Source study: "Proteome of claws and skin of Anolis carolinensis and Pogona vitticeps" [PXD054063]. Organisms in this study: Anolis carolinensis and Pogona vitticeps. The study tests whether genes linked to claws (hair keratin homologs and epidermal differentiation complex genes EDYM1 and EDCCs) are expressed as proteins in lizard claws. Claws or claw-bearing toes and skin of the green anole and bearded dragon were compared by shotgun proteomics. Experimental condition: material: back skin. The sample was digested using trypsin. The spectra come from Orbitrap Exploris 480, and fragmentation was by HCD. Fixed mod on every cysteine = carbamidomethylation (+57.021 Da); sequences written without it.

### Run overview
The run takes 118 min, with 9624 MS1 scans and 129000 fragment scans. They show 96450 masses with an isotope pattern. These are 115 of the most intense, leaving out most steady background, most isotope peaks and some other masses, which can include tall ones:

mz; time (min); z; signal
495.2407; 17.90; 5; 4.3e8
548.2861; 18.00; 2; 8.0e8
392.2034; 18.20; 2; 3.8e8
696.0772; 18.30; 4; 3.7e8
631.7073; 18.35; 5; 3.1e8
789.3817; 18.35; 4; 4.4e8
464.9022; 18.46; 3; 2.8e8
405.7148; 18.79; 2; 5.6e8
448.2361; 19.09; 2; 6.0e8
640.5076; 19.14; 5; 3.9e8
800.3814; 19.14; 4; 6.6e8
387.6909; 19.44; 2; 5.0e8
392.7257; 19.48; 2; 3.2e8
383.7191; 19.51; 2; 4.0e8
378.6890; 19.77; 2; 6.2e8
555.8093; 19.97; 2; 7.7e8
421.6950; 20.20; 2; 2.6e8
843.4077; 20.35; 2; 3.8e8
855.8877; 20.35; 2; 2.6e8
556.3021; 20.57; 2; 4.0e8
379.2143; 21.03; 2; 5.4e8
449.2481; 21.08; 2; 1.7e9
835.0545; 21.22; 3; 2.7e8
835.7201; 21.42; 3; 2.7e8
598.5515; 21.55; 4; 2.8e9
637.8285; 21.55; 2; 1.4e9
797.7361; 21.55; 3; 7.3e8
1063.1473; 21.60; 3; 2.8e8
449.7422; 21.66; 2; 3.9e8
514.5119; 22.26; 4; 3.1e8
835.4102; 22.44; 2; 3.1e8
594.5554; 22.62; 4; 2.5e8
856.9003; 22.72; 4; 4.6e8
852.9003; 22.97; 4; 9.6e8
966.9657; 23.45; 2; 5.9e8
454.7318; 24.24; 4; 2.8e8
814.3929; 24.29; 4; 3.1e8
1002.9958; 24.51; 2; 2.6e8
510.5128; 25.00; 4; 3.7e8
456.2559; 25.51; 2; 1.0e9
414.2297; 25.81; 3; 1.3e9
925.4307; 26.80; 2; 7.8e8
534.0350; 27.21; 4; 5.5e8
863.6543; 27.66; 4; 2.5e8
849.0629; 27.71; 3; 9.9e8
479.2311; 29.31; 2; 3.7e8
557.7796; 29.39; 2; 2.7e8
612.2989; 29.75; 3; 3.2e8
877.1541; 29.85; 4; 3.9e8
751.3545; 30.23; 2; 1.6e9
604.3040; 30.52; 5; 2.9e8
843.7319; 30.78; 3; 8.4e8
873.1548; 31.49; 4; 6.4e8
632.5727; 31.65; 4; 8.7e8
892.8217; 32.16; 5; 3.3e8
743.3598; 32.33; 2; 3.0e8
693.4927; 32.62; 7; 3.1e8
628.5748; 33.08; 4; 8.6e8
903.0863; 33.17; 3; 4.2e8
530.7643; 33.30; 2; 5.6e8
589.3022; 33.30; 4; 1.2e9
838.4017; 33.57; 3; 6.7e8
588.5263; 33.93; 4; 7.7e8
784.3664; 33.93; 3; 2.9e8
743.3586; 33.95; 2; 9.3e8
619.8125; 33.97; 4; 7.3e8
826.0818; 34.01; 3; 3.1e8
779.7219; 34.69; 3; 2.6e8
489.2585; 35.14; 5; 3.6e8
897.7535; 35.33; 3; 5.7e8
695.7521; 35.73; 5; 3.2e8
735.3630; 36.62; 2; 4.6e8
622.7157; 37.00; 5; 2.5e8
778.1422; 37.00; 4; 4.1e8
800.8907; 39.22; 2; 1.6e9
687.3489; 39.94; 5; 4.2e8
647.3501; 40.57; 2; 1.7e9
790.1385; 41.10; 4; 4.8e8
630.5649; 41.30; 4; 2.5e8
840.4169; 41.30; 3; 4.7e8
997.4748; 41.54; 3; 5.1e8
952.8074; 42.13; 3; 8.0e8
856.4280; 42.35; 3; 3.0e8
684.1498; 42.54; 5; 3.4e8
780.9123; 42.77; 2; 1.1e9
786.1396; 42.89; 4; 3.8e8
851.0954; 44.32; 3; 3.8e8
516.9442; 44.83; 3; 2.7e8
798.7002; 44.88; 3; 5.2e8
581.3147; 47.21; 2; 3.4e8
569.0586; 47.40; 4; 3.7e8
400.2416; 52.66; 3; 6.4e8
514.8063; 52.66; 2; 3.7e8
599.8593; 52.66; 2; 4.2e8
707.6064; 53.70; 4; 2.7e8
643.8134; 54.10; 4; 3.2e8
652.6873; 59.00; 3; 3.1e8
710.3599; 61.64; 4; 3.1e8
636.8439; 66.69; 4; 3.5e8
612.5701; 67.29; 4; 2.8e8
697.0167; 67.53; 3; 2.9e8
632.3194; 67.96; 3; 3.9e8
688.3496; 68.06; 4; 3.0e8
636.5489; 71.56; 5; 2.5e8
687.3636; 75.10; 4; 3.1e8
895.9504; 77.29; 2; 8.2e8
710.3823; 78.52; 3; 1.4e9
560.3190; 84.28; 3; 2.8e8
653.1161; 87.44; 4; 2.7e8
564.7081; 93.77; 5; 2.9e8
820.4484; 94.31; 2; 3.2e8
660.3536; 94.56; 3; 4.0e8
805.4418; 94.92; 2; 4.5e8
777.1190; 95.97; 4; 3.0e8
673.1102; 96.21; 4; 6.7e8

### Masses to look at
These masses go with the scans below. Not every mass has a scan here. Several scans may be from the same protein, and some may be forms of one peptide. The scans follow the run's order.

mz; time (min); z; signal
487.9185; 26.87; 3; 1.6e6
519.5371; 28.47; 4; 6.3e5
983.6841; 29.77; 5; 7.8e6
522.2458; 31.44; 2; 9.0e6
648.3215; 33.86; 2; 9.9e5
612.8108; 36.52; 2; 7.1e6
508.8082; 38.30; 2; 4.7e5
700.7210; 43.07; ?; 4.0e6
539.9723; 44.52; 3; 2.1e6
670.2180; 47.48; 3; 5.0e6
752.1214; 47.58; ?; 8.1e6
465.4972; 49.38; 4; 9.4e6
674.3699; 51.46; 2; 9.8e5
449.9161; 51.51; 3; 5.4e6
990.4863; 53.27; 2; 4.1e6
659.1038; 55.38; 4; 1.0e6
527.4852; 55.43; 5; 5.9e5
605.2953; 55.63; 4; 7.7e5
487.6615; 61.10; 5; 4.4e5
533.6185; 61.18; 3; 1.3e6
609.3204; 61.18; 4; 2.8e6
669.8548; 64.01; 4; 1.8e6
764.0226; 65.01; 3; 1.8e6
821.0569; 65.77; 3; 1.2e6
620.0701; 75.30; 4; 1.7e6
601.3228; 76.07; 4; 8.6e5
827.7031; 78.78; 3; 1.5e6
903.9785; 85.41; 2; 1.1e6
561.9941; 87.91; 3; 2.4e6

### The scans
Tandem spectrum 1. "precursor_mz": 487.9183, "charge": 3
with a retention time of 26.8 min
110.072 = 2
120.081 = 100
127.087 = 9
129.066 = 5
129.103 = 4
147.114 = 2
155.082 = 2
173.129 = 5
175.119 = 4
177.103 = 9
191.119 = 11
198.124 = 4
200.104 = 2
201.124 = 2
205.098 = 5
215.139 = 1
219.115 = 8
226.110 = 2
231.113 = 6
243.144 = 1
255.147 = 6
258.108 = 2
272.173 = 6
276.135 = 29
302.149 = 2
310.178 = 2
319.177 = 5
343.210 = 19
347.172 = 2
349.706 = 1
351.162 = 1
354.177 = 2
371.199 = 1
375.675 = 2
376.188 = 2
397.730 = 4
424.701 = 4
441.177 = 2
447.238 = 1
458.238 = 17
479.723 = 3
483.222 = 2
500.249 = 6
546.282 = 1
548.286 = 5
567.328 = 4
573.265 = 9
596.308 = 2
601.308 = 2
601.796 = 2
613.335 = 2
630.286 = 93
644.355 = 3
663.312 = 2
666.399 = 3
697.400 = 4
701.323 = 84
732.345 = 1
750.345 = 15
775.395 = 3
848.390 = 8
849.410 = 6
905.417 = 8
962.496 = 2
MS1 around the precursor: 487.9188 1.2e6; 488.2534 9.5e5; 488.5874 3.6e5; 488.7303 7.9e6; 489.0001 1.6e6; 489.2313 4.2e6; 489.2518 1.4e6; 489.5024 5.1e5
Possible sequences: {"K(+43.01)AQEIVSDTHYK": "45%", "(+43.01)-KAQEIVSDTHYK": "30%", "other": "25%"}
The site of the modification is ambiguous.
Protein: Nebulin isoform X1 (NEB, A0ABM5F1Q5), if the peptide is right
Explained peaks (top candidate):
imm. H	110.072
y1-H2O	129.103
y1	147.114
b3-H2O 2+	177.103
b2	243.144
y2	310.178
a3	343.210
b3-NH3	354.177
b3	371.199
y6 2+	375.675
y3	447.238
b4-NH3	483.222
b4	500.249
y9 2+	546.282
y4	548.286
b5-NH3	596.308
y10-NH3 2+	601.796
b5	613.335
y5	663.312
y6-H2O	732.345
y6	750.345
y7	849.410
y8	962.496

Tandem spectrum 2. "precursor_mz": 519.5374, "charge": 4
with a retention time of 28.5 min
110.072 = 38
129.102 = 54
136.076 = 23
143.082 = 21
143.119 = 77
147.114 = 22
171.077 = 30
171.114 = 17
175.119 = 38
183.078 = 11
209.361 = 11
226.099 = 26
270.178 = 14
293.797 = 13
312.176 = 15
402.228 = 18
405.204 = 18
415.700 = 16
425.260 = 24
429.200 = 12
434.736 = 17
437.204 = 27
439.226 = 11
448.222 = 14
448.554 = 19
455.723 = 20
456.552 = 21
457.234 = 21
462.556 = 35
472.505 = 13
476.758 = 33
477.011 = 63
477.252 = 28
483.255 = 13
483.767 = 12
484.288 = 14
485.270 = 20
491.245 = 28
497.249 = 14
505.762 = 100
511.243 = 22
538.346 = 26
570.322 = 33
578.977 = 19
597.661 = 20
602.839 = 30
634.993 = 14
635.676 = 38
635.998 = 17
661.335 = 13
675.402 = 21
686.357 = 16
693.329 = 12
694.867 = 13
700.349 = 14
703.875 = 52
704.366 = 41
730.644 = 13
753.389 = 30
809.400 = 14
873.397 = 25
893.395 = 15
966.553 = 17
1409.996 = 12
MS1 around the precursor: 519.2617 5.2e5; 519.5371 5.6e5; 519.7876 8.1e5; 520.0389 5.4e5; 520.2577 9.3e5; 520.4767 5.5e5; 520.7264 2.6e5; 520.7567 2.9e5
Possible sequences: {"KAQEIVSDTHYKHLLHR": "99%"}
Protein: Nebulin isoform X1 (NEB, A0ABM5F1Q5)
Explained peaks:
imm. H	110.072
imm. Y	136.076
y1	175.119
y2	312.176
y9 3+	402.228
y3	425.260
b4-H2O	439.226
b4	457.234
y4	538.346
b5	570.322
y9 2+	602.839
y5	675.402
y11-H2O 2+	694.867
y11 2+	703.875
y12 2+	753.389
y7	966.553

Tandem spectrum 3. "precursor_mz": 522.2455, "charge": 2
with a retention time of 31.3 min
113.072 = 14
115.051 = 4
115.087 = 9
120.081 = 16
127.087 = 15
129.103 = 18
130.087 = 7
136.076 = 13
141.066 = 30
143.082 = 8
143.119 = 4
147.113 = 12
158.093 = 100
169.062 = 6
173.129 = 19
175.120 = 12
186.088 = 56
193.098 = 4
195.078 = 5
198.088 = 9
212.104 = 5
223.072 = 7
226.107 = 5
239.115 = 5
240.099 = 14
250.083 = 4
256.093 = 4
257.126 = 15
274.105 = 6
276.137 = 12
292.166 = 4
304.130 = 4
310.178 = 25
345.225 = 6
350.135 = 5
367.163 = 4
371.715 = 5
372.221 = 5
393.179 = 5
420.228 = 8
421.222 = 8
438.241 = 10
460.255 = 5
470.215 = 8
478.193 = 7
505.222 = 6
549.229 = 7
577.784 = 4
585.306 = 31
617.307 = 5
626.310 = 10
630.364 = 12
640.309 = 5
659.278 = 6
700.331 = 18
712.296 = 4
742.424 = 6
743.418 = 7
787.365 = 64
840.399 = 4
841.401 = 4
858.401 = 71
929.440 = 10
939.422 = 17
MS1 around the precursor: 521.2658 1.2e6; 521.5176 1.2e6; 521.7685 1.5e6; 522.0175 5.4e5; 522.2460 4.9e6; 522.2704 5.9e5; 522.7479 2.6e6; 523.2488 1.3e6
Possible sequences: {"NAASDFQYK": "99%"}
Protein: Nebulin isoform X1 (NEB, A0ABM5F1Q5)
Explained peaks:
internal AA-CO	115.087
imm. F	120.081
y1-H2O	129.103
y1-NH3	130.087
imm. Y	136.076
internal AA	143.082
y1	147.113
a2	158.093
b2-NH3	169.062
b2	186.088
b3-H2O	239.115
b3-NH3	240.099
internal ASD-H2O	256.093
b3	257.126
internal ASD	274.105
internal FQ	276.137
y2-H2O	292.166
y2	310.178
internal SDF	350.135
y3-H2O	420.228
y3	438.241
internal SDFQ	478.193
y4	585.306
y5	700.331
y6	787.365
y7-H2O	840.399
y7	858.401
y8	929.440

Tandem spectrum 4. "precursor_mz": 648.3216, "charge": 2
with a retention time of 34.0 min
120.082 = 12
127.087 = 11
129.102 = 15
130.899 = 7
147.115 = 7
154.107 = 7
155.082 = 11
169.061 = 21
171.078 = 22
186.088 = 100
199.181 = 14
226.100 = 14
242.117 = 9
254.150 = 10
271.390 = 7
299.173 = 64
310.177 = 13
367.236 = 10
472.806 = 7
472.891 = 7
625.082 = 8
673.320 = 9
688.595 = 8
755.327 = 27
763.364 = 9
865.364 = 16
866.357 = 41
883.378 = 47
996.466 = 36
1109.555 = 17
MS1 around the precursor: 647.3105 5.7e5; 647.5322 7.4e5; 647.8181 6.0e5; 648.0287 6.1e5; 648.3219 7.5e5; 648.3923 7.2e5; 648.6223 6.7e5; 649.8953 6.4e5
Possible sequences: {"ANLIQSDNEYK via the M+1 peak": "99%"}
Protein: Nebulin isoform X1 (NEB, A0ABM5F1Q5)
Explained peaks:
y1-H2O	129.102
y1	147.115
b2-NH3	169.061
b2	186.088
b3	299.173
y2	310.177
y6	755.327
y7-H2O	865.364
y7-NH3	866.357
y7	883.378
y8	996.466
y9	1109.555

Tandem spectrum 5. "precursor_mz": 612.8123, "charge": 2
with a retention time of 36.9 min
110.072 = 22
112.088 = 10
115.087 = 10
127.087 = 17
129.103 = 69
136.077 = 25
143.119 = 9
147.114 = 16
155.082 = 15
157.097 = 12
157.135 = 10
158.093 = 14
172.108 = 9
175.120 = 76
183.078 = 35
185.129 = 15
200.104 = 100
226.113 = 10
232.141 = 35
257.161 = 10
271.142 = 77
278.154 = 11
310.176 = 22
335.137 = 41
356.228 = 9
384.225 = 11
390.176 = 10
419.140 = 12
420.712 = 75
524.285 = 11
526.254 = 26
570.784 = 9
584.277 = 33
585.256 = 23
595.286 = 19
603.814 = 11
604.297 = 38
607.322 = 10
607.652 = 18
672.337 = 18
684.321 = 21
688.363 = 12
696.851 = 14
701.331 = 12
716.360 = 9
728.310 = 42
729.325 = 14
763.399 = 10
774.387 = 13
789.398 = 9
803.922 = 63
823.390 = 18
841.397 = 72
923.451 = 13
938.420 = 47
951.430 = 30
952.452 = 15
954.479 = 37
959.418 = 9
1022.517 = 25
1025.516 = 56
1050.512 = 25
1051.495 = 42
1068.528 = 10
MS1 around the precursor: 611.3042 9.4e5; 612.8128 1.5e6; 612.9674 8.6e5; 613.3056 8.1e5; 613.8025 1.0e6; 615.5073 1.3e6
Possible sequences: {"AQAIISDTDYK": "99%"}
Protein: Nebulin isoform X1 (NEB, A0ABM5F1Q5)
Explained peaks:
y1-H2O	129.103
imm. Y	136.077
y1	147.114
a2	172.108
b2-NH3	183.078
b2	200.104
b3	271.142
y2	310.176
a4	356.228
b4	384.225
internal SDTD	419.140
y4	526.254
parent-H2O 2+	603.814
parent-NH3 2+	604.297
y6	728.310
y7-H2O	823.390
y7	841.397
y8	954.479
y9	1025.516

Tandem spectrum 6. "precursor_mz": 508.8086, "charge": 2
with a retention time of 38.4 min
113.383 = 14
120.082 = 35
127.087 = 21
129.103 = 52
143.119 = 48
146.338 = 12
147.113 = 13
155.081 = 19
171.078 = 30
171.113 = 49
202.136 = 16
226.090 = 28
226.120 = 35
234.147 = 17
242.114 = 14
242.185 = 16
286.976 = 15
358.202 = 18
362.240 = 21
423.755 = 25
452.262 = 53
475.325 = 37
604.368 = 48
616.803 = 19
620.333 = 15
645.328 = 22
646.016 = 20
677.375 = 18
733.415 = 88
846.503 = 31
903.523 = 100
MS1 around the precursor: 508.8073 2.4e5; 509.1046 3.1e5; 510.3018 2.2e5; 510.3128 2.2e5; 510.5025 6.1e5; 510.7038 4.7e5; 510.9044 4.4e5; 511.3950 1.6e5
Possible sequences: {"LGLEELKSK": "99%"}
Protein: Nebulin isoform X1 (NEB, A0ABM5F1Q5)
Explained peaks:
y1-H2O	129.103
a2	143.119
y1	147.113
b2	171.113
y2	234.147
internal LK	242.185
y6-H2O 2+	358.202
y3	362.240
y7 2+	423.755
y8 2+	452.262
y4	475.325
y5	604.368
y6	733.415
y7	846.503
y8	903.523

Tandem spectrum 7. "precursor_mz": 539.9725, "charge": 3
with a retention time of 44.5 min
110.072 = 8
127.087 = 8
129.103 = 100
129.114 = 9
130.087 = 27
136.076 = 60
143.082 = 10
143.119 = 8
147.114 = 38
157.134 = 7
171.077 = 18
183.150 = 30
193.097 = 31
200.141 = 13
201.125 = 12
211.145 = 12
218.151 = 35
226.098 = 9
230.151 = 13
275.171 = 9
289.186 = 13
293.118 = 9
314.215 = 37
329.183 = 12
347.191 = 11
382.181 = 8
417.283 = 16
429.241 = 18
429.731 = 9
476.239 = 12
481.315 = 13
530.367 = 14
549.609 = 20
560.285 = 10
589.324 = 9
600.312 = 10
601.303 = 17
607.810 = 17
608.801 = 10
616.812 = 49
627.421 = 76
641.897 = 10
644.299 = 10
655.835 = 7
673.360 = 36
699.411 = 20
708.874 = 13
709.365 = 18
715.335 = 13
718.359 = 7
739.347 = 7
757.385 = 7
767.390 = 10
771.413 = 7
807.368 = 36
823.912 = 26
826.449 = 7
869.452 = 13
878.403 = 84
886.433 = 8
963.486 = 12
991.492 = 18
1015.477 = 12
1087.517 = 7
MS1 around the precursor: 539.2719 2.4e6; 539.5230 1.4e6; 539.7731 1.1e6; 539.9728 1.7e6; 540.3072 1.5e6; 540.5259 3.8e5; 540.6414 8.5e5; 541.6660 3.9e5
Possible sequences: {"GYDLRSDAIPIKAAK": "99%"}
Protein: Nebulin isoform X1 (NEB, A0ABM5F1Q5)
Explained peaks:
y1-H2O	129.103
imm. R	129.114
y1-NH3	130.087
imm. Y	136.076
internal AA	143.082
y1	147.114
internal IP-CO	183.150
a2	193.097
y2-H2O	200.141
y2-NH3	201.125
internal IP	211.145
y2	218.151
y3	289.186
y6 2+	314.215
y4	417.283
internal PIKAA	481.315
y5	530.367
y6	627.421
y12 2+	641.897
y13 2+	699.411
b7	807.368
b8	878.403
a9	963.486
b9	991.492
Apparently also in the isolation window: TKYETDAIQRTEELEEAK, charge 4, m/z 539.27; its peaks: b2 230.151, y3 347.191, y4 476.239, y5 589.324, y6 718.359

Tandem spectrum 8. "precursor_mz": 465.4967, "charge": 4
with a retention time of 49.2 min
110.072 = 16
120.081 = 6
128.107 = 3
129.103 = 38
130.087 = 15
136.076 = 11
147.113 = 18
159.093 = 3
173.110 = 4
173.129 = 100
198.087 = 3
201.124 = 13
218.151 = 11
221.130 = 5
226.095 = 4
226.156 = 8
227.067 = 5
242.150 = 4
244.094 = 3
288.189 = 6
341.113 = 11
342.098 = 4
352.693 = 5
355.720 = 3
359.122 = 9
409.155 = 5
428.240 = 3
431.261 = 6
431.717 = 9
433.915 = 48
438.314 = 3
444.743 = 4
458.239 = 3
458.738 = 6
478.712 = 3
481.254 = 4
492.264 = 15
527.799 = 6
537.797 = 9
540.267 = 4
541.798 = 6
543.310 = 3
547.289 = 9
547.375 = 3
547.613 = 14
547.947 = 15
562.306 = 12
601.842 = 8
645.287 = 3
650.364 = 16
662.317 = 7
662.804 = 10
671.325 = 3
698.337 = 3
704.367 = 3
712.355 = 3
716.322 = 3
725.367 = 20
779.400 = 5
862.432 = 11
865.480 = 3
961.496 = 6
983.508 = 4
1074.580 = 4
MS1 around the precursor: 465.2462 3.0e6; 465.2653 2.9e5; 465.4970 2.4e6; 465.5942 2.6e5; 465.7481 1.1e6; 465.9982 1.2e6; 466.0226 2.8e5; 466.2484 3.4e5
Possible sequences: {"SLQDDPKLVHYMNVAK via the M+1 peak": "99%"}
Protein: Nebulin isoform X1 (NEB, A0ABM5F1Q5)
Explained peaks:
imm. H	110.072
y1-H2O	129.103
y1-NH3	130.087
imm. Y	136.076
y1	147.113
a2	173.129
b2	201.124
y2	218.151
internal PK	226.156
internal LQ	242.150
internal QD	244.094
internal QDD	359.122
internal YMN	409.155
y4	431.261
y7 2+	431.717
y11 3+	433.915
y8 2+	481.254
y9 2+	537.797
b14 3+	547.613
b14 3+ M+1	547.947
y5	562.306
y10 2+	601.842
y11 2+	650.364
y6	725.367
y7	862.432
y8	961.496
y9	1074.580

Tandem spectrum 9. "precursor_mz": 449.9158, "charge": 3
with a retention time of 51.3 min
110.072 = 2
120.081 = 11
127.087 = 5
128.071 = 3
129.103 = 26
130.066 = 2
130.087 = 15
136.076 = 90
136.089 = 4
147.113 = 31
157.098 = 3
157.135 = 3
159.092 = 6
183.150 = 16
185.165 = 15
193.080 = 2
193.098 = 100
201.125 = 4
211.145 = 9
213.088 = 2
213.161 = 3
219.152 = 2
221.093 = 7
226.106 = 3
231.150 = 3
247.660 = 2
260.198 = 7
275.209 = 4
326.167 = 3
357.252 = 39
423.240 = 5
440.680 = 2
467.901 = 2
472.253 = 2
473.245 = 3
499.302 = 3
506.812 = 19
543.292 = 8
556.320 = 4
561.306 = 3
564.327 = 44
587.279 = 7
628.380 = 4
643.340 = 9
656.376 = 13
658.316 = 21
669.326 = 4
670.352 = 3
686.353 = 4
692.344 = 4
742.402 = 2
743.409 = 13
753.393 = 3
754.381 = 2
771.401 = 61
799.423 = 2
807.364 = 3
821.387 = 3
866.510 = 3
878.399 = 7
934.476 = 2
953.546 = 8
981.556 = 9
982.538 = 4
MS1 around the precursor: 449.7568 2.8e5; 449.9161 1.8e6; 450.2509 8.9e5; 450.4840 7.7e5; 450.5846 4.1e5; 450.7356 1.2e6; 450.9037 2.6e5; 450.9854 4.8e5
Against scan 7, this peptide measures about 270.17 Da lighter. The peaks in common include that scan's b7, b8 and y1. Moved by the same mass, divided by the ion's charge: that scan's y5 to 260.198 (y2 here), y6 to 357.252 (y3 here), y12 2+ to 506.812 (y9 2+ here), y13 2+ to 564.327 (y10 2+ here).
Possible sequences: {"GYDLRSDAIPIK": "99%"}
Protein: Nebulin isoform X1 (NEB, A0ABM5F1Q5)
Explained peaks:
y1-H2O	129.103
y1-NH3	130.087
imm. Y	136.076
y1	147.113
internal IP-CO	183.150
a2	193.098
internal IP	211.145
b2	221.093
y2	260.198
y3	357.252
internal DLRS	472.253
y9 2+	506.812
y10 2+	564.327
b6	692.344
b7	807.364
b8	878.399

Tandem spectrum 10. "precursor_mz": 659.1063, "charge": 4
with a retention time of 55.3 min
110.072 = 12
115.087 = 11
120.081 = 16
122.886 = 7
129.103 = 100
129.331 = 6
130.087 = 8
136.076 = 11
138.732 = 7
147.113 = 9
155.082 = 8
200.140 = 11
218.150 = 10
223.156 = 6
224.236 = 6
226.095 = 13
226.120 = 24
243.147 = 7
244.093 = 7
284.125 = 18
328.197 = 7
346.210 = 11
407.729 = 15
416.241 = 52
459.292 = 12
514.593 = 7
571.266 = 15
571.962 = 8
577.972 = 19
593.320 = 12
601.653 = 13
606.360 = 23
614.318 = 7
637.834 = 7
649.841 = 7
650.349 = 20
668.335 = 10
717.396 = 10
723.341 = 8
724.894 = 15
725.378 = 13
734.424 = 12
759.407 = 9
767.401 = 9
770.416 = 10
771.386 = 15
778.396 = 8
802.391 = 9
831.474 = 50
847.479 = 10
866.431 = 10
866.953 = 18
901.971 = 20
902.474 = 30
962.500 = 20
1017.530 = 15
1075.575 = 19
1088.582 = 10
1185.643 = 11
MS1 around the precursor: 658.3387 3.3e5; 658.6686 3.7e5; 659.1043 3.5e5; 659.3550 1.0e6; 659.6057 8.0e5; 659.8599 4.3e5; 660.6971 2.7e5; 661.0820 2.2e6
Possible sequences: {"AKNEDVIHKYHLPADAPQFIQAK": "99%"}
Protein: Nebulin isoform X1 (NEB, A0ABM5F1Q5)
Explained peaks:
imm. H	110.072
imm. F	120.081
y1-H2O	129.103
y1-NH3	130.087
imm. Y	136.076
y1	147.113
b2	200.140
y2	218.150
internal PQ	226.120
internal KN	243.147
internal NE	244.093
internal PAD	284.125
y3-H2O	328.197
y3	346.210
y7-NH3 2+	407.729
y7 2+	416.241
y4	459.292
b15 3+	577.972
y11 2+	593.320
b16 3+	601.653
y5	606.360
b11 2+	668.335
y6-NH3	717.396
b12 2+	724.894
y6	734.424
b7	770.416
y7	831.474
b15 2+	866.431
b16 2+	901.971
b16 2+ M+1	902.474
y9	1017.530
y10	1088.582
y11	1185.643

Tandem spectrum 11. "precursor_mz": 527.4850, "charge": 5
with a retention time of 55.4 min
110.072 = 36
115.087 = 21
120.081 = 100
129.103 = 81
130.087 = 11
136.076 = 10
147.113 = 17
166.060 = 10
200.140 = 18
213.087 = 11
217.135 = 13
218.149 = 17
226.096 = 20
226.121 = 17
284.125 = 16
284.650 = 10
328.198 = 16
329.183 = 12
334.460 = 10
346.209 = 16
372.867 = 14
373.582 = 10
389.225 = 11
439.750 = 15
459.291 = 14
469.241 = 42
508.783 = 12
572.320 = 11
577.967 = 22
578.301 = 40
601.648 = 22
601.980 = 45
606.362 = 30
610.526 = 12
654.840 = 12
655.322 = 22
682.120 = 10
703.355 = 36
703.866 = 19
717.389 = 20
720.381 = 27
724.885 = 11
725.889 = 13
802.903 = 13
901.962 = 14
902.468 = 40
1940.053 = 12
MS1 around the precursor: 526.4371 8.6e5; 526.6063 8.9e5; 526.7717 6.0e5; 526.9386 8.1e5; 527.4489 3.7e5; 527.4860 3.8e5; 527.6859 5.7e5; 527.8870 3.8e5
The same neutral mass as scan 10, in a different charge state and at about the same time. Shared peaks include scan 10's b15 3+, b16 2+, b16 3+, y1, y2, y3, y4 and y5.
Possible sequences: {"AKNEDVIHKYHLPADAPQFIQAK": "90%"}
Protein: Nebulin isoform X1 (NEB, A0ABM5F1Q5)
Explained peaks:
imm. H	110.072
imm. F	120.081
y1-H2O	129.103
y1-NH3	130.087
imm. Y	136.076
y1	147.113
b2	200.140
y2	218.149
internal PAD	284.125
y3-H2O	328.198
y3-NH3	329.183
y3	346.209
y4	459.291
b15 3+	577.967
b15 3+ M+1	578.301
b16 3+	601.648
b16 3+ M+1	601.980
y5	606.362
y6-NH3	717.389
b12 2+	724.885
b16 2+	901.962

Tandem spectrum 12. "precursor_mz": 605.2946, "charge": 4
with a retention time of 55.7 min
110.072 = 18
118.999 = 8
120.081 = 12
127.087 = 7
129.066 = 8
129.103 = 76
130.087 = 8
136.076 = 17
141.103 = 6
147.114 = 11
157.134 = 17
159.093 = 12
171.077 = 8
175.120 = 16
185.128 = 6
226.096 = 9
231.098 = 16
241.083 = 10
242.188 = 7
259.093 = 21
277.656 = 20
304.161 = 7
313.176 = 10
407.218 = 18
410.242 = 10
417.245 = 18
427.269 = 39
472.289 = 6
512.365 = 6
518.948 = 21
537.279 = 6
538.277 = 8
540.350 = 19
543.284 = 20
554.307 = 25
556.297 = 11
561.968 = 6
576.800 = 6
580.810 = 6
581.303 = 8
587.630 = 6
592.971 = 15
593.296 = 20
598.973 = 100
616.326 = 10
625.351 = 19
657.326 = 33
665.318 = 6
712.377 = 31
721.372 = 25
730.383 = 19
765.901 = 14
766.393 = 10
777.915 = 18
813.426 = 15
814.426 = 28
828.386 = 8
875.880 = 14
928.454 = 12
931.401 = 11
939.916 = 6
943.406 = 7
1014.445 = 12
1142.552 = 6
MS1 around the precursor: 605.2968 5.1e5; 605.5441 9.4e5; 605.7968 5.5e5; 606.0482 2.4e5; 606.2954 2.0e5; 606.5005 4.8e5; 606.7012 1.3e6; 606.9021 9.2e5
Possible sequences: {"KANLIQSDNEYKADYNSWMK": "90%"}
Protein: Nebulin isoform X1 (NEB, A0ABM5F1Q5)
Explained peaks:
y1-H2O	129.103
y1-NH3	130.087
imm. Y	136.076
y1	147.114
imm. W	159.093
b4-NH3	410.242
b4	427.269
b5	540.350
y5	665.318
y6	828.386
y14 2+	875.880
y15-NH3 2+	931.401
y15 2+	939.916
y7	943.406
y8	1014.445
y9	1142.552

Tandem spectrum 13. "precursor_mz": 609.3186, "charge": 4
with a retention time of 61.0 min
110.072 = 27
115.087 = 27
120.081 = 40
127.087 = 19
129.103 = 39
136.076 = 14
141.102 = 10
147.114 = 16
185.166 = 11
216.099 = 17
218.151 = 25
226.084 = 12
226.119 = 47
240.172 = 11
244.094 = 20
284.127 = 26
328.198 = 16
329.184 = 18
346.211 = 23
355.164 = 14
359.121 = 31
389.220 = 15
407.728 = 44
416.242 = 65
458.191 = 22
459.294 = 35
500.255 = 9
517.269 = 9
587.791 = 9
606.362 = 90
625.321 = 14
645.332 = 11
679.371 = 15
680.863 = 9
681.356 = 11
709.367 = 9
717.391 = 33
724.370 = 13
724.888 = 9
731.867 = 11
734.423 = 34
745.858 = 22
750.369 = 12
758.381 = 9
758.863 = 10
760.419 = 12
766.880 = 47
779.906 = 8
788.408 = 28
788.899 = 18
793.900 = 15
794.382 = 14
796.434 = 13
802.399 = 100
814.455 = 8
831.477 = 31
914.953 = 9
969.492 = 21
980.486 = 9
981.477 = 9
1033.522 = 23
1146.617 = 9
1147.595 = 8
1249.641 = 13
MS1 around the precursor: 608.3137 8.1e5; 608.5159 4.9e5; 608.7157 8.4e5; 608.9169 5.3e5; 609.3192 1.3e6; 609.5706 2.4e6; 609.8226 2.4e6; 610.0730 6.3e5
Relative to scan 11, the neutral mass is about 199.14 Da lighter. The peaks in common include that scan's y1, y2, y3, y4 and y5. Moved by the same mass, divided by the ion's charge: that scan's b12 2+ to 625.321 (b10 2+ here), b16 2+ to 802.399 (b14 2+ here).
Possible sequences: {"NEDVIHKYHLPADAPQFIQAK": "99%"}
Protein: Nebulin isoform X1 (NEB, A0ABM5F1Q5)
Explained peaks:
imm. H	110.072
imm. F	120.081
y1-H2O	129.103
imm. Y	136.076
y1	147.114
a2	216.099
y2	218.151
b2-H2O	226.084
internal PQ	226.119
b2	244.094
internal PAD	284.127
y3-H2O	328.198
y3-NH3	329.184
y3	346.211
internal PADA	355.164
b3	359.121
internal QFI	389.220
y7-NH3 2+	407.728
y7 2+	416.242
b4	458.191
y4	459.294
b8 2+	500.255
y5	606.362
b10 2+	625.321
b12 2+	709.367
y6-NH3	717.391
y6	734.423
b13 2+	766.880
b14 2+	802.399
y7-NH3	814.455
y7	831.477
b16 2+	914.953
b8-H2O	981.477
b10	1249.641

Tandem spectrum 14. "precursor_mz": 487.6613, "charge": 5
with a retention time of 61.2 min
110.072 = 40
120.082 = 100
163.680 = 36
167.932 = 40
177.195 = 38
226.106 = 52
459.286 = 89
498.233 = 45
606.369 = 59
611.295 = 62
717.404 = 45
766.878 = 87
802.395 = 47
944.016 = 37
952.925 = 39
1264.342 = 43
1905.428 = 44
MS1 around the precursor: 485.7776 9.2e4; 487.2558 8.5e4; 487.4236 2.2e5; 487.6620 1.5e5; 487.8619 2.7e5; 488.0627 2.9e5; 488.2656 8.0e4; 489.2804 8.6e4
Same neutral mass as scan 13, in a different charge state and at about the same time. Recurring here: scan 13's b13 2+, b14 2+, y4 and y5.
Possible sequences: {"NEDVIHKYHLPADAPQFIQAK": "60%", "other": "40%"}
Protein: Nebulin isoform X1 (NEB, A0ABM5F1Q5), if the peptide is right
Explained peaks:
imm. H	110.072
imm. F	120.082
y4	459.286
y5	606.369
y6-NH3	717.404
b13 2+	766.878
b14 2+	802.395

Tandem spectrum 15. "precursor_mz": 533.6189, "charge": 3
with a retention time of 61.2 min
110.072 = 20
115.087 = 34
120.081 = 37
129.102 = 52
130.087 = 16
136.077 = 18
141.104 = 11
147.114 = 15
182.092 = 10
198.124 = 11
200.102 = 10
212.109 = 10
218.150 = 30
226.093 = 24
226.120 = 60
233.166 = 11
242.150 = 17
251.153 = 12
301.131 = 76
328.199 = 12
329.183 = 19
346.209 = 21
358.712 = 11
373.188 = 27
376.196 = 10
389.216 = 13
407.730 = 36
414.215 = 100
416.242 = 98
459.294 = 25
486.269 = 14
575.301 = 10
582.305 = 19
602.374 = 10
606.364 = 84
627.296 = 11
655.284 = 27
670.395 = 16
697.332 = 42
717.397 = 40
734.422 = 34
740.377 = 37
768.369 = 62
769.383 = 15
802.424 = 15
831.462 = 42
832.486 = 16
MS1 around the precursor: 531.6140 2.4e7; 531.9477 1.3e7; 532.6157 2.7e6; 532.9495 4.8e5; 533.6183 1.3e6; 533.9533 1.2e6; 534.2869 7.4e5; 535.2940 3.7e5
Against scan 13, this peptide measures about 835.41 Da lighter. The peaks in common include scan 13's y1, y2, y3, y4, y5, y6 and y7 2+.
Possible sequences: {"YHLPADAPQFIQAK": "99%"}
Protein: Nebulin isoform X1 (NEB, A0ABM5F1Q5)
Explained peaks:
imm. H	110.072
imm. F	120.081
y1-H2O	129.102
y1-NH3	130.087
imm. Y	136.077
y1	147.114
internal PQ-CO	198.124
internal QA	200.102
y2	218.150
internal PQ	226.120
internal IQ	242.150
internal HL	251.153
b2	301.131
y3-H2O	328.199
y3-NH3	329.183
y3	346.209
internal PQF	373.188
y7-NH3 2+	407.730
b3	414.215
y7 2+	416.242
y4	459.294
b5	582.305
y5	606.364
b6	697.332
y6-NH3	717.397
y6	734.422
a7	740.377
b7	768.369

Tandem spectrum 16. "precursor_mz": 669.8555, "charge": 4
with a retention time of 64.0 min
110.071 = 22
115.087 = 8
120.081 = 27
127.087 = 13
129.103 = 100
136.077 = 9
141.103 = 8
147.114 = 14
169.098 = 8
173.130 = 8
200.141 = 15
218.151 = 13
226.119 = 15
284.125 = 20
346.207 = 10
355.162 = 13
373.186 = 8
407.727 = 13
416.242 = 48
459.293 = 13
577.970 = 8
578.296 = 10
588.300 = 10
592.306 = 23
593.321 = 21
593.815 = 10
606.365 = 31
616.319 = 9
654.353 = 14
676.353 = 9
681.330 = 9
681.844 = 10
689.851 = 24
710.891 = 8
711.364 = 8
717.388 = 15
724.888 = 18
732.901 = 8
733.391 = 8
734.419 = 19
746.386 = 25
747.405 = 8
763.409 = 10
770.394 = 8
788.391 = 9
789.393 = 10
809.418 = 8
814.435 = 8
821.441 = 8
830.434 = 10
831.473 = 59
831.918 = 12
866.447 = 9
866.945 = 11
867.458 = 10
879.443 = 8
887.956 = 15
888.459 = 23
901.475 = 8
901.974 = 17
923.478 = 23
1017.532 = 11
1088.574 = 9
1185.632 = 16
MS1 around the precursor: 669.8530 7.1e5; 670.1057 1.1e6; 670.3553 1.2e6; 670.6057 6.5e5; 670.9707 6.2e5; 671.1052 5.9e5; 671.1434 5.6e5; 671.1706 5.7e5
Possible sequences: {"AKNEDVIHK(+43.01)YHLPADAPQFIQAK": "45%", "AK(+43.01)NEDVIHKYHLPADAPQFIQAK": "35%", "other": "20%"}
The site of the modification is ambiguous.
Protein: Nebulin isoform X1 (NEB, A0ABM5F1Q5), if the peptide is right
Explained peaks (top candidate):
imm. H	110.071
imm. F	120.081
y1-H2O	129.103
imm. Y	136.077
internal PA-CO	141.103
y1	147.114
internal PA	169.098
b2	200.141
y2	218.151
internal PQ	226.119
internal PAD	284.125
y3	346.207
internal PADA	355.162
internal PQF	373.186
y7-NH3 2+	407.727
y7 2+	416.242
y4	459.293
b15 3+	592.306
y11 2+	593.321
y5	606.365
b11-NH3 2+	681.330
b11 2+	689.851
y6-NH3	717.388
y6	734.419
b12 2+	746.386
b7	770.394
y7-NH3	814.435
b14-H2O 2+	821.441
b14 2+	830.434
y7	831.473
b15-NH3 2+	879.443
b15 2+	887.956
b15 2+ M+1	888.459
b16 2+	923.478
y9	1017.532
y10	1088.574
y11	1185.632

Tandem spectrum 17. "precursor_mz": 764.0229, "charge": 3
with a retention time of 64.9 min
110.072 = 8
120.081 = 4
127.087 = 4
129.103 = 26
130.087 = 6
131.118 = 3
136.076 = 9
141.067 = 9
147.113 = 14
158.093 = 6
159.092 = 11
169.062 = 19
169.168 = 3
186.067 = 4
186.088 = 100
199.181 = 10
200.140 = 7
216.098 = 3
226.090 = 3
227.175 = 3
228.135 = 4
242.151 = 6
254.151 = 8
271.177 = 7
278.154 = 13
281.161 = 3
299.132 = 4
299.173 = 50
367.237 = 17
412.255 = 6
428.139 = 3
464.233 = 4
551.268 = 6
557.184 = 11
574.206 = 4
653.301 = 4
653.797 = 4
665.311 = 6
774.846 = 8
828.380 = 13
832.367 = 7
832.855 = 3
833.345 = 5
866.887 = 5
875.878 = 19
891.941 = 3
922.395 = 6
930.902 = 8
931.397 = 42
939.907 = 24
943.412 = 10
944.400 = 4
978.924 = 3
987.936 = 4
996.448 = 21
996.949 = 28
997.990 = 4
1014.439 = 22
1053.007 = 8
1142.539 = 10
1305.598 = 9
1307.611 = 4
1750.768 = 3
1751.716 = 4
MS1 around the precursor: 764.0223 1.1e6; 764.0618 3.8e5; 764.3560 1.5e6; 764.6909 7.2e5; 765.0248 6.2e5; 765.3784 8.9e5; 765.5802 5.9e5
Against scan 12, this peptide measures about 128.10 Da lighter. Shared peaks include scan 12's y1, y5, y6, y7, y8, y9, y14 2+ and y15 2+. Shifted by that mass: scan 12's b4 to 299.173 (b3 here), b5 to 412.255 (b4 here).
Possible sequences: {"ANLIQSDNEYKADYNSWMK": "99%"}
Protein: Nebulin isoform X1 (NEB, A0ABM5F1Q5)
Explained peaks:
y1-H2O	129.103
y1-NH3	130.087
imm. Y	136.076
y1	147.113
a2	158.093
imm. W	159.092
b2-NH3	169.062
b2	186.088
internal LI-CO	199.181
internal KA	200.140
internal QS	216.098
internal LI	227.175
internal NL	228.135
internal IQ	242.151
a3	271.177
y2	278.154
b3-H2O	281.161
b3	299.173
b4	412.255
y3	464.233
y4	551.268
y10 2+	653.301
y10 2+ M+1	653.797
y5	665.311
y12 2+	774.846
y6	828.380
y13 2+	832.367
y14 2+	875.878
y15-H2O 2+	930.902
y15-NH3 2+	931.397
y15 2+	939.907
y7	943.412
y16-NH3 2+	987.936
y16 2+	996.448
y16 2+ M+1	996.949
y8	1014.439
y9	1142.539
y10	1305.598

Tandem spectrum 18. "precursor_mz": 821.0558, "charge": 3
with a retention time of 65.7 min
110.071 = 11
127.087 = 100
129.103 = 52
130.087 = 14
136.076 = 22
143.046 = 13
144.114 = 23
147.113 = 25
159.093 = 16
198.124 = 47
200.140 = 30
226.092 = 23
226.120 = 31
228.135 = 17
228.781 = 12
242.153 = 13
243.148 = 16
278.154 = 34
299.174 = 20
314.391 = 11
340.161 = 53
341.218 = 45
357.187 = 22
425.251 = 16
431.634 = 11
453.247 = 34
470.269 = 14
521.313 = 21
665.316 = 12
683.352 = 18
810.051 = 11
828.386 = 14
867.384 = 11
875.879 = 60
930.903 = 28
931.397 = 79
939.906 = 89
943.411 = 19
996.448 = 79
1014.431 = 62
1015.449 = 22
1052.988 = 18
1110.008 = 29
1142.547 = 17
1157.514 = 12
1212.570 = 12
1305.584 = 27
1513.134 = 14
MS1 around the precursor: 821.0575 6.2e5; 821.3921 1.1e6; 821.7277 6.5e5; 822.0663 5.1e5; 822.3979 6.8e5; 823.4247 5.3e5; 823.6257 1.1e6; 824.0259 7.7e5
Against scan 12, this peptide measures about 43.00 Da heavier. The peaks in common include scan 12's y1, y5, y6, y7, y8, y9, y14 2+ and y15 2+. Moved by the same mass: scan 12's b4 to 470.269.
Possible sequences: {"K(+43.01)ANLIQSDNEYKADYNSWMK": "90%"}
Protein: Nebulin isoform X1 (NEB, A0ABM5F1Q5)
Explained peaks:
y1-H2O	129.103
y1-NH3	130.087
imm. Y	136.076
a1	144.114
y1	147.113
imm. W	159.093
internal KA	200.140
b2-NH3	226.120
internal NL	228.135
internal IQ	242.153
b2	243.148
y2	278.154
internal ANL	299.174
b3-NH3	340.161
internal NLI	341.218
b3	357.187
b4-NH3	453.247
b4	470.269
y5	665.316
y6	828.386
y14 2+	875.879
y15-H2O 2+	930.903
y15-NH3 2+	931.397
y15 2+	939.906
y7	943.411
y16 2+	996.448
y8	1014.431
y17 2+	1052.988
y18 2+	1110.008
y9	1142.547
y10	1305.584

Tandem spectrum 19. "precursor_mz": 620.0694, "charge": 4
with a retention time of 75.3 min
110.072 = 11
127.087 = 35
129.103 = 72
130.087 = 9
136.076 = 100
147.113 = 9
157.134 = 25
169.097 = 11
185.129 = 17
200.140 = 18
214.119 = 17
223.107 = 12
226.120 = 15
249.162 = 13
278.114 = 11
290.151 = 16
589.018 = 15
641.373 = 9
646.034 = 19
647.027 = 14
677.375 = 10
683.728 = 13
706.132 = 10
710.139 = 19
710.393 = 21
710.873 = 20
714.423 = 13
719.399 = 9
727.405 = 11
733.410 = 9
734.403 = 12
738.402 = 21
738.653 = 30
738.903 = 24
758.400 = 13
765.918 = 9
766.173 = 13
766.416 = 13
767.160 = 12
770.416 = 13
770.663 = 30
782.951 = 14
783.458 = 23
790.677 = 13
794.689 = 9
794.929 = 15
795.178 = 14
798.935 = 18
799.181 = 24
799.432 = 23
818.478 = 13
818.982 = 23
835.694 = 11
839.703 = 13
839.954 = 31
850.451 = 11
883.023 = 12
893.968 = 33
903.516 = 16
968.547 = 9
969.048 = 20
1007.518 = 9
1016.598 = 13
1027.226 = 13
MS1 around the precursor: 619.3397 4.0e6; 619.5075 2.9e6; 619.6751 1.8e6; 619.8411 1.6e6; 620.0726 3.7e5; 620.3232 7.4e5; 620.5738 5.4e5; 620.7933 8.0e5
Compared with scan 6, the neutral mass is about 1460.65 Da heavier. Recurring here: that scan's y1, y6 and y8.
Possible sequences: {"VNSYNISDNYYKLGLEELKSK": "90%"}
Protein: Nebulin isoform X1 (NEB, A0ABM5F1Q5)
Explained peaks:
y1-H2O	129.103
y1-NH3	130.087
imm. Y	136.076
y1	147.113
b2	214.119
y12-NH3 2+	727.405
y6	733.410
y14 2+	850.451
y15 2+	893.968
y8	903.516
y9	1016.598

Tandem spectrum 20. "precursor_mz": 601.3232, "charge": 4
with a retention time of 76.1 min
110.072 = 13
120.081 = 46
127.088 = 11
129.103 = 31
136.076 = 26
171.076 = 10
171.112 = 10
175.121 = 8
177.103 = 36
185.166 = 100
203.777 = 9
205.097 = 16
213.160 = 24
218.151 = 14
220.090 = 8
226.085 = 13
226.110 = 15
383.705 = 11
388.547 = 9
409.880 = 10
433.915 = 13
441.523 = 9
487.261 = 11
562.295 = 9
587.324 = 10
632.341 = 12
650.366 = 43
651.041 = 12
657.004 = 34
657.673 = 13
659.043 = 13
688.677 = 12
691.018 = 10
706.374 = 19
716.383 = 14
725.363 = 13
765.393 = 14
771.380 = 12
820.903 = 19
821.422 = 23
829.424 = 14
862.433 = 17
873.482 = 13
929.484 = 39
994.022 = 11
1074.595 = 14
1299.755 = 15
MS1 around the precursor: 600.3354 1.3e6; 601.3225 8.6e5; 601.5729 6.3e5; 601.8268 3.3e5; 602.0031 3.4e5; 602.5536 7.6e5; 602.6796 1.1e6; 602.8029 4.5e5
Possible sequences: {"LVGFQSLQDDPKLVHYMNVAK": "99%"}
Protein: Nebulin isoform X1 (NEB, A0ABM5F1Q5)
Explained peaks:
imm. H	110.072
imm. F	120.081
y1-H2O	129.103
imm. Y	136.076
internal VA	171.112
internal GF-CO	177.103
a2	185.166
internal GF	205.097
b2	213.160
y2	218.151
y11 3+	433.915
y5	562.295
b6	632.341
y11 2+	650.366
y6	725.363
y13 2+	765.393
y14-NH3 2+	820.903
y14 2+	829.424
y7	862.433
b8	873.482
y16 2+	929.484
y9	1074.595

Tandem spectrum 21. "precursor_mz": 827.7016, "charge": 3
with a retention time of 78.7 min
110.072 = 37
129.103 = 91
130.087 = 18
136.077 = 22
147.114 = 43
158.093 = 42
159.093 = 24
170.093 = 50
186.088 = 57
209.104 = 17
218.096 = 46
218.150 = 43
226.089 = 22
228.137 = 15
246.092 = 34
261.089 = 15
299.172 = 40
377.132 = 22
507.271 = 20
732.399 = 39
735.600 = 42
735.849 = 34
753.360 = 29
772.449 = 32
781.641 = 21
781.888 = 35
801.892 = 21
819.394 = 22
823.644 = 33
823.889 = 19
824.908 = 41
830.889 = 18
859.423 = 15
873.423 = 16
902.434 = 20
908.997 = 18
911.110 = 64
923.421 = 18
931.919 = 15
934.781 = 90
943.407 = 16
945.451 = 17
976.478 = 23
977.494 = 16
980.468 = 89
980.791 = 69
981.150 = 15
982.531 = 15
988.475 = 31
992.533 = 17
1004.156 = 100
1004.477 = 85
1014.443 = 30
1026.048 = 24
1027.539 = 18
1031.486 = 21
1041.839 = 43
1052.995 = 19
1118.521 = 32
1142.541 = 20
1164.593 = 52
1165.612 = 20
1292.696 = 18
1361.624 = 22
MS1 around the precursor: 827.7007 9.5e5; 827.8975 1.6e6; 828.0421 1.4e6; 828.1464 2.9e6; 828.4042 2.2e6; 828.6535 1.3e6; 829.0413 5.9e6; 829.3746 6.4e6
Possible sequences: {"NMMEIQSDNLYKADYNSWMK": "90%"}
Protein: Nebulin isoform X1 (NEB, A0ABM5F1Q5)
Explained peaks:
y1-H2O	129.103
y1-NH3	130.087
imm. Y	136.077
y1	147.114
imm. W	159.093
a2	218.096
b2	246.092
b3	377.132
y15-NH3 2+	923.421
y15 2+	931.919
y7	943.407
y16 2+	988.475
y8	1014.443
y17 2+	1052.995
y18 2+	1118.521
y9	1142.541

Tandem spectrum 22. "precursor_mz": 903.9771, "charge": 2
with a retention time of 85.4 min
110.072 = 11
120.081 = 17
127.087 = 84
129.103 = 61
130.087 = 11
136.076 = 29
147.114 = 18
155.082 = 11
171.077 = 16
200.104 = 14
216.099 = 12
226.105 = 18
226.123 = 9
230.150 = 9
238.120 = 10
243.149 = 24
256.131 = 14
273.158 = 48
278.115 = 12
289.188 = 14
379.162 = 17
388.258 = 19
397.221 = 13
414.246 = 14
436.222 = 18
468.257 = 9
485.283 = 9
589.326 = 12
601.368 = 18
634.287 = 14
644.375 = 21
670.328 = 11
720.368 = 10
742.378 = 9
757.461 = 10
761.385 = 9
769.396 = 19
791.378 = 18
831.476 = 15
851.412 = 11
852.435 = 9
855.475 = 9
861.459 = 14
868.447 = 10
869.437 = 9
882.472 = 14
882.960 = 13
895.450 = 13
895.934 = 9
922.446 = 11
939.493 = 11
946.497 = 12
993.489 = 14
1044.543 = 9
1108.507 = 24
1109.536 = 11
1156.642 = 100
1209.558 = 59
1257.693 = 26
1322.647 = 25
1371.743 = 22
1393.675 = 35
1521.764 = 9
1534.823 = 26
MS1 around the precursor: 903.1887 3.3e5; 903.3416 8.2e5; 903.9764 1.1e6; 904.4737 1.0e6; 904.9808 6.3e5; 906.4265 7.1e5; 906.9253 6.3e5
Possible sequences: {"TK(+43.01)YNTPLDMVNVVAAK": "85%", "other": "15%"}
Protein: Nebulin isoform X1 (NEB, A0ABM5F1Q5)
Explained peaks:
y1-H2O	129.103
y1-NH3	130.087
imm. Y	136.076
y1	147.114
b2-NH3	256.131
b2	273.158
y3	289.188
internal YNT	379.162
y4	388.258
b3	436.222
y6	601.368
b5-NH3	634.287
internal PLDMVN	670.328
y8	831.476
b7	861.459
parent-NH3 2+	895.450
y9	946.497
y11	1156.642
y12	1257.693
y13	1371.743
y14	1534.823

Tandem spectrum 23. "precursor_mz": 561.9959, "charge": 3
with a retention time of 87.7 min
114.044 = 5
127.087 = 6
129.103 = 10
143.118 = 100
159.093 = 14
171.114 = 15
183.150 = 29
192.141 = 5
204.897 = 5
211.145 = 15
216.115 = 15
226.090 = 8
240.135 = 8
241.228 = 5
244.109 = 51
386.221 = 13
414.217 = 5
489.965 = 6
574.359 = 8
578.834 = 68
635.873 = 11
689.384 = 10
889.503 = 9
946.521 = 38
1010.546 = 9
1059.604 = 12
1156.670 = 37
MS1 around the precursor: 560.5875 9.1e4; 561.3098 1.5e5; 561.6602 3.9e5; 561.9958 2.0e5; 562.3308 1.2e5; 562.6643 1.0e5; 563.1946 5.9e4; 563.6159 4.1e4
Possible sequences: {"GIGWIPIGSLDVEKAK via the M+1 peak": "90%"}
Protein: Nebulin isoform X1 (NEB, A0ABM5F1Q5)
Explained peaks:
y1-H2O	129.103
a2	143.118
imm. W	159.093
b2	171.114
internal IP-CO	183.150
internal IP	211.145
internal GW-CO	216.115
internal GW	244.109
a4	386.221
b4	414.217
y5	574.359
y11 2+	578.834
y6	689.384
y8	889.503
y9	946.521
y10	1059.604
y11	1156.670

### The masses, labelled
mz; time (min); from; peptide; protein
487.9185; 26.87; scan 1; K(+43.01)AQEIVSDTHYK (only a guess); NEB, if the peptide is right
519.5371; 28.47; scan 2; KAQEIVSDTHYKHLLHR; NEB
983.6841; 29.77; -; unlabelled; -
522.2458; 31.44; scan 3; NAASDFQYK; NEB
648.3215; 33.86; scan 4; ANLIQSDNEYK via the M+1 peak; NEB
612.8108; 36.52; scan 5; AQAIISDTDYK; NEB
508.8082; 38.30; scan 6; LGLEELKSK; NEB
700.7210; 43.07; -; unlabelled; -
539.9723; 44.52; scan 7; GYDLRSDAIPIKAAK; NEB
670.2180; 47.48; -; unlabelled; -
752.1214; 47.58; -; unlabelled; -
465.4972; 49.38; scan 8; SLQDDPKLVHYMNVAK via the M+1 peak; NEB
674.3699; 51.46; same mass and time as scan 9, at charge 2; GYDLRSDAIPIK; NEB
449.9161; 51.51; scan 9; GYDLRSDAIPIK; NEB
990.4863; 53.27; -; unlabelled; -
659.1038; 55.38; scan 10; AKNEDVIHKYHLPADAPQFIQAK; NEB
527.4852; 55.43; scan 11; AKNEDVIHKYHLPADAPQFIQAK; NEB
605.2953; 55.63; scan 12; KANLIQSDNEYKADYNSWMK; NEB
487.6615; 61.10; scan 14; NEDVIHKYHLPADAPQFIQAK (uncertain); NEB, if the peptide is right
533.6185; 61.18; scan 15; YHLPADAPQFIQAK; NEB
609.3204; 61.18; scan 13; NEDVIHKYHLPADAPQFIQAK; NEB
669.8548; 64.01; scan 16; AKNEDVIHK(+43.01)YHLPADAPQFIQAK (only a guess); NEB, if the peptide is right
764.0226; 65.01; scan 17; ANLIQSDNEYKADYNSWMK; NEB
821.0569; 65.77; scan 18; K(+43.01)ANLIQSDNEYKADYNSWMK; NEB
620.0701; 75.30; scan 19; VNSYNISDNYYKLGLEELKSK; NEB
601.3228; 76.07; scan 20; LVGFQSLQDDPKLVHYMNVAK; NEB
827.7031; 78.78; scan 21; NMMEIQSDNLYKADYNSWMK; NEB
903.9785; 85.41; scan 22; TK(+43.01)YNTPLDMVNVVAAK; NEB
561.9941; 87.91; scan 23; GIGWIPIGSLDVEKAK via the M+1 peak; NEB

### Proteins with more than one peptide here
- Scans 2, 3, 4, 5, 6, 7, 8, 9, 10, 11, 12, 13, 15, 17, 18, 19, 20, 21, 22 and 23: 18 peptides of Nebulin isoform X1 (NEB, A0ABM5F1Q5). These scans cover residues 904-914, 934-953, 1015-1073, 1077-1085, 1095-1115, 1131-1163 and 1178-1213 of its 7282 residues. Scans 1, 14 and 16 may belong here too.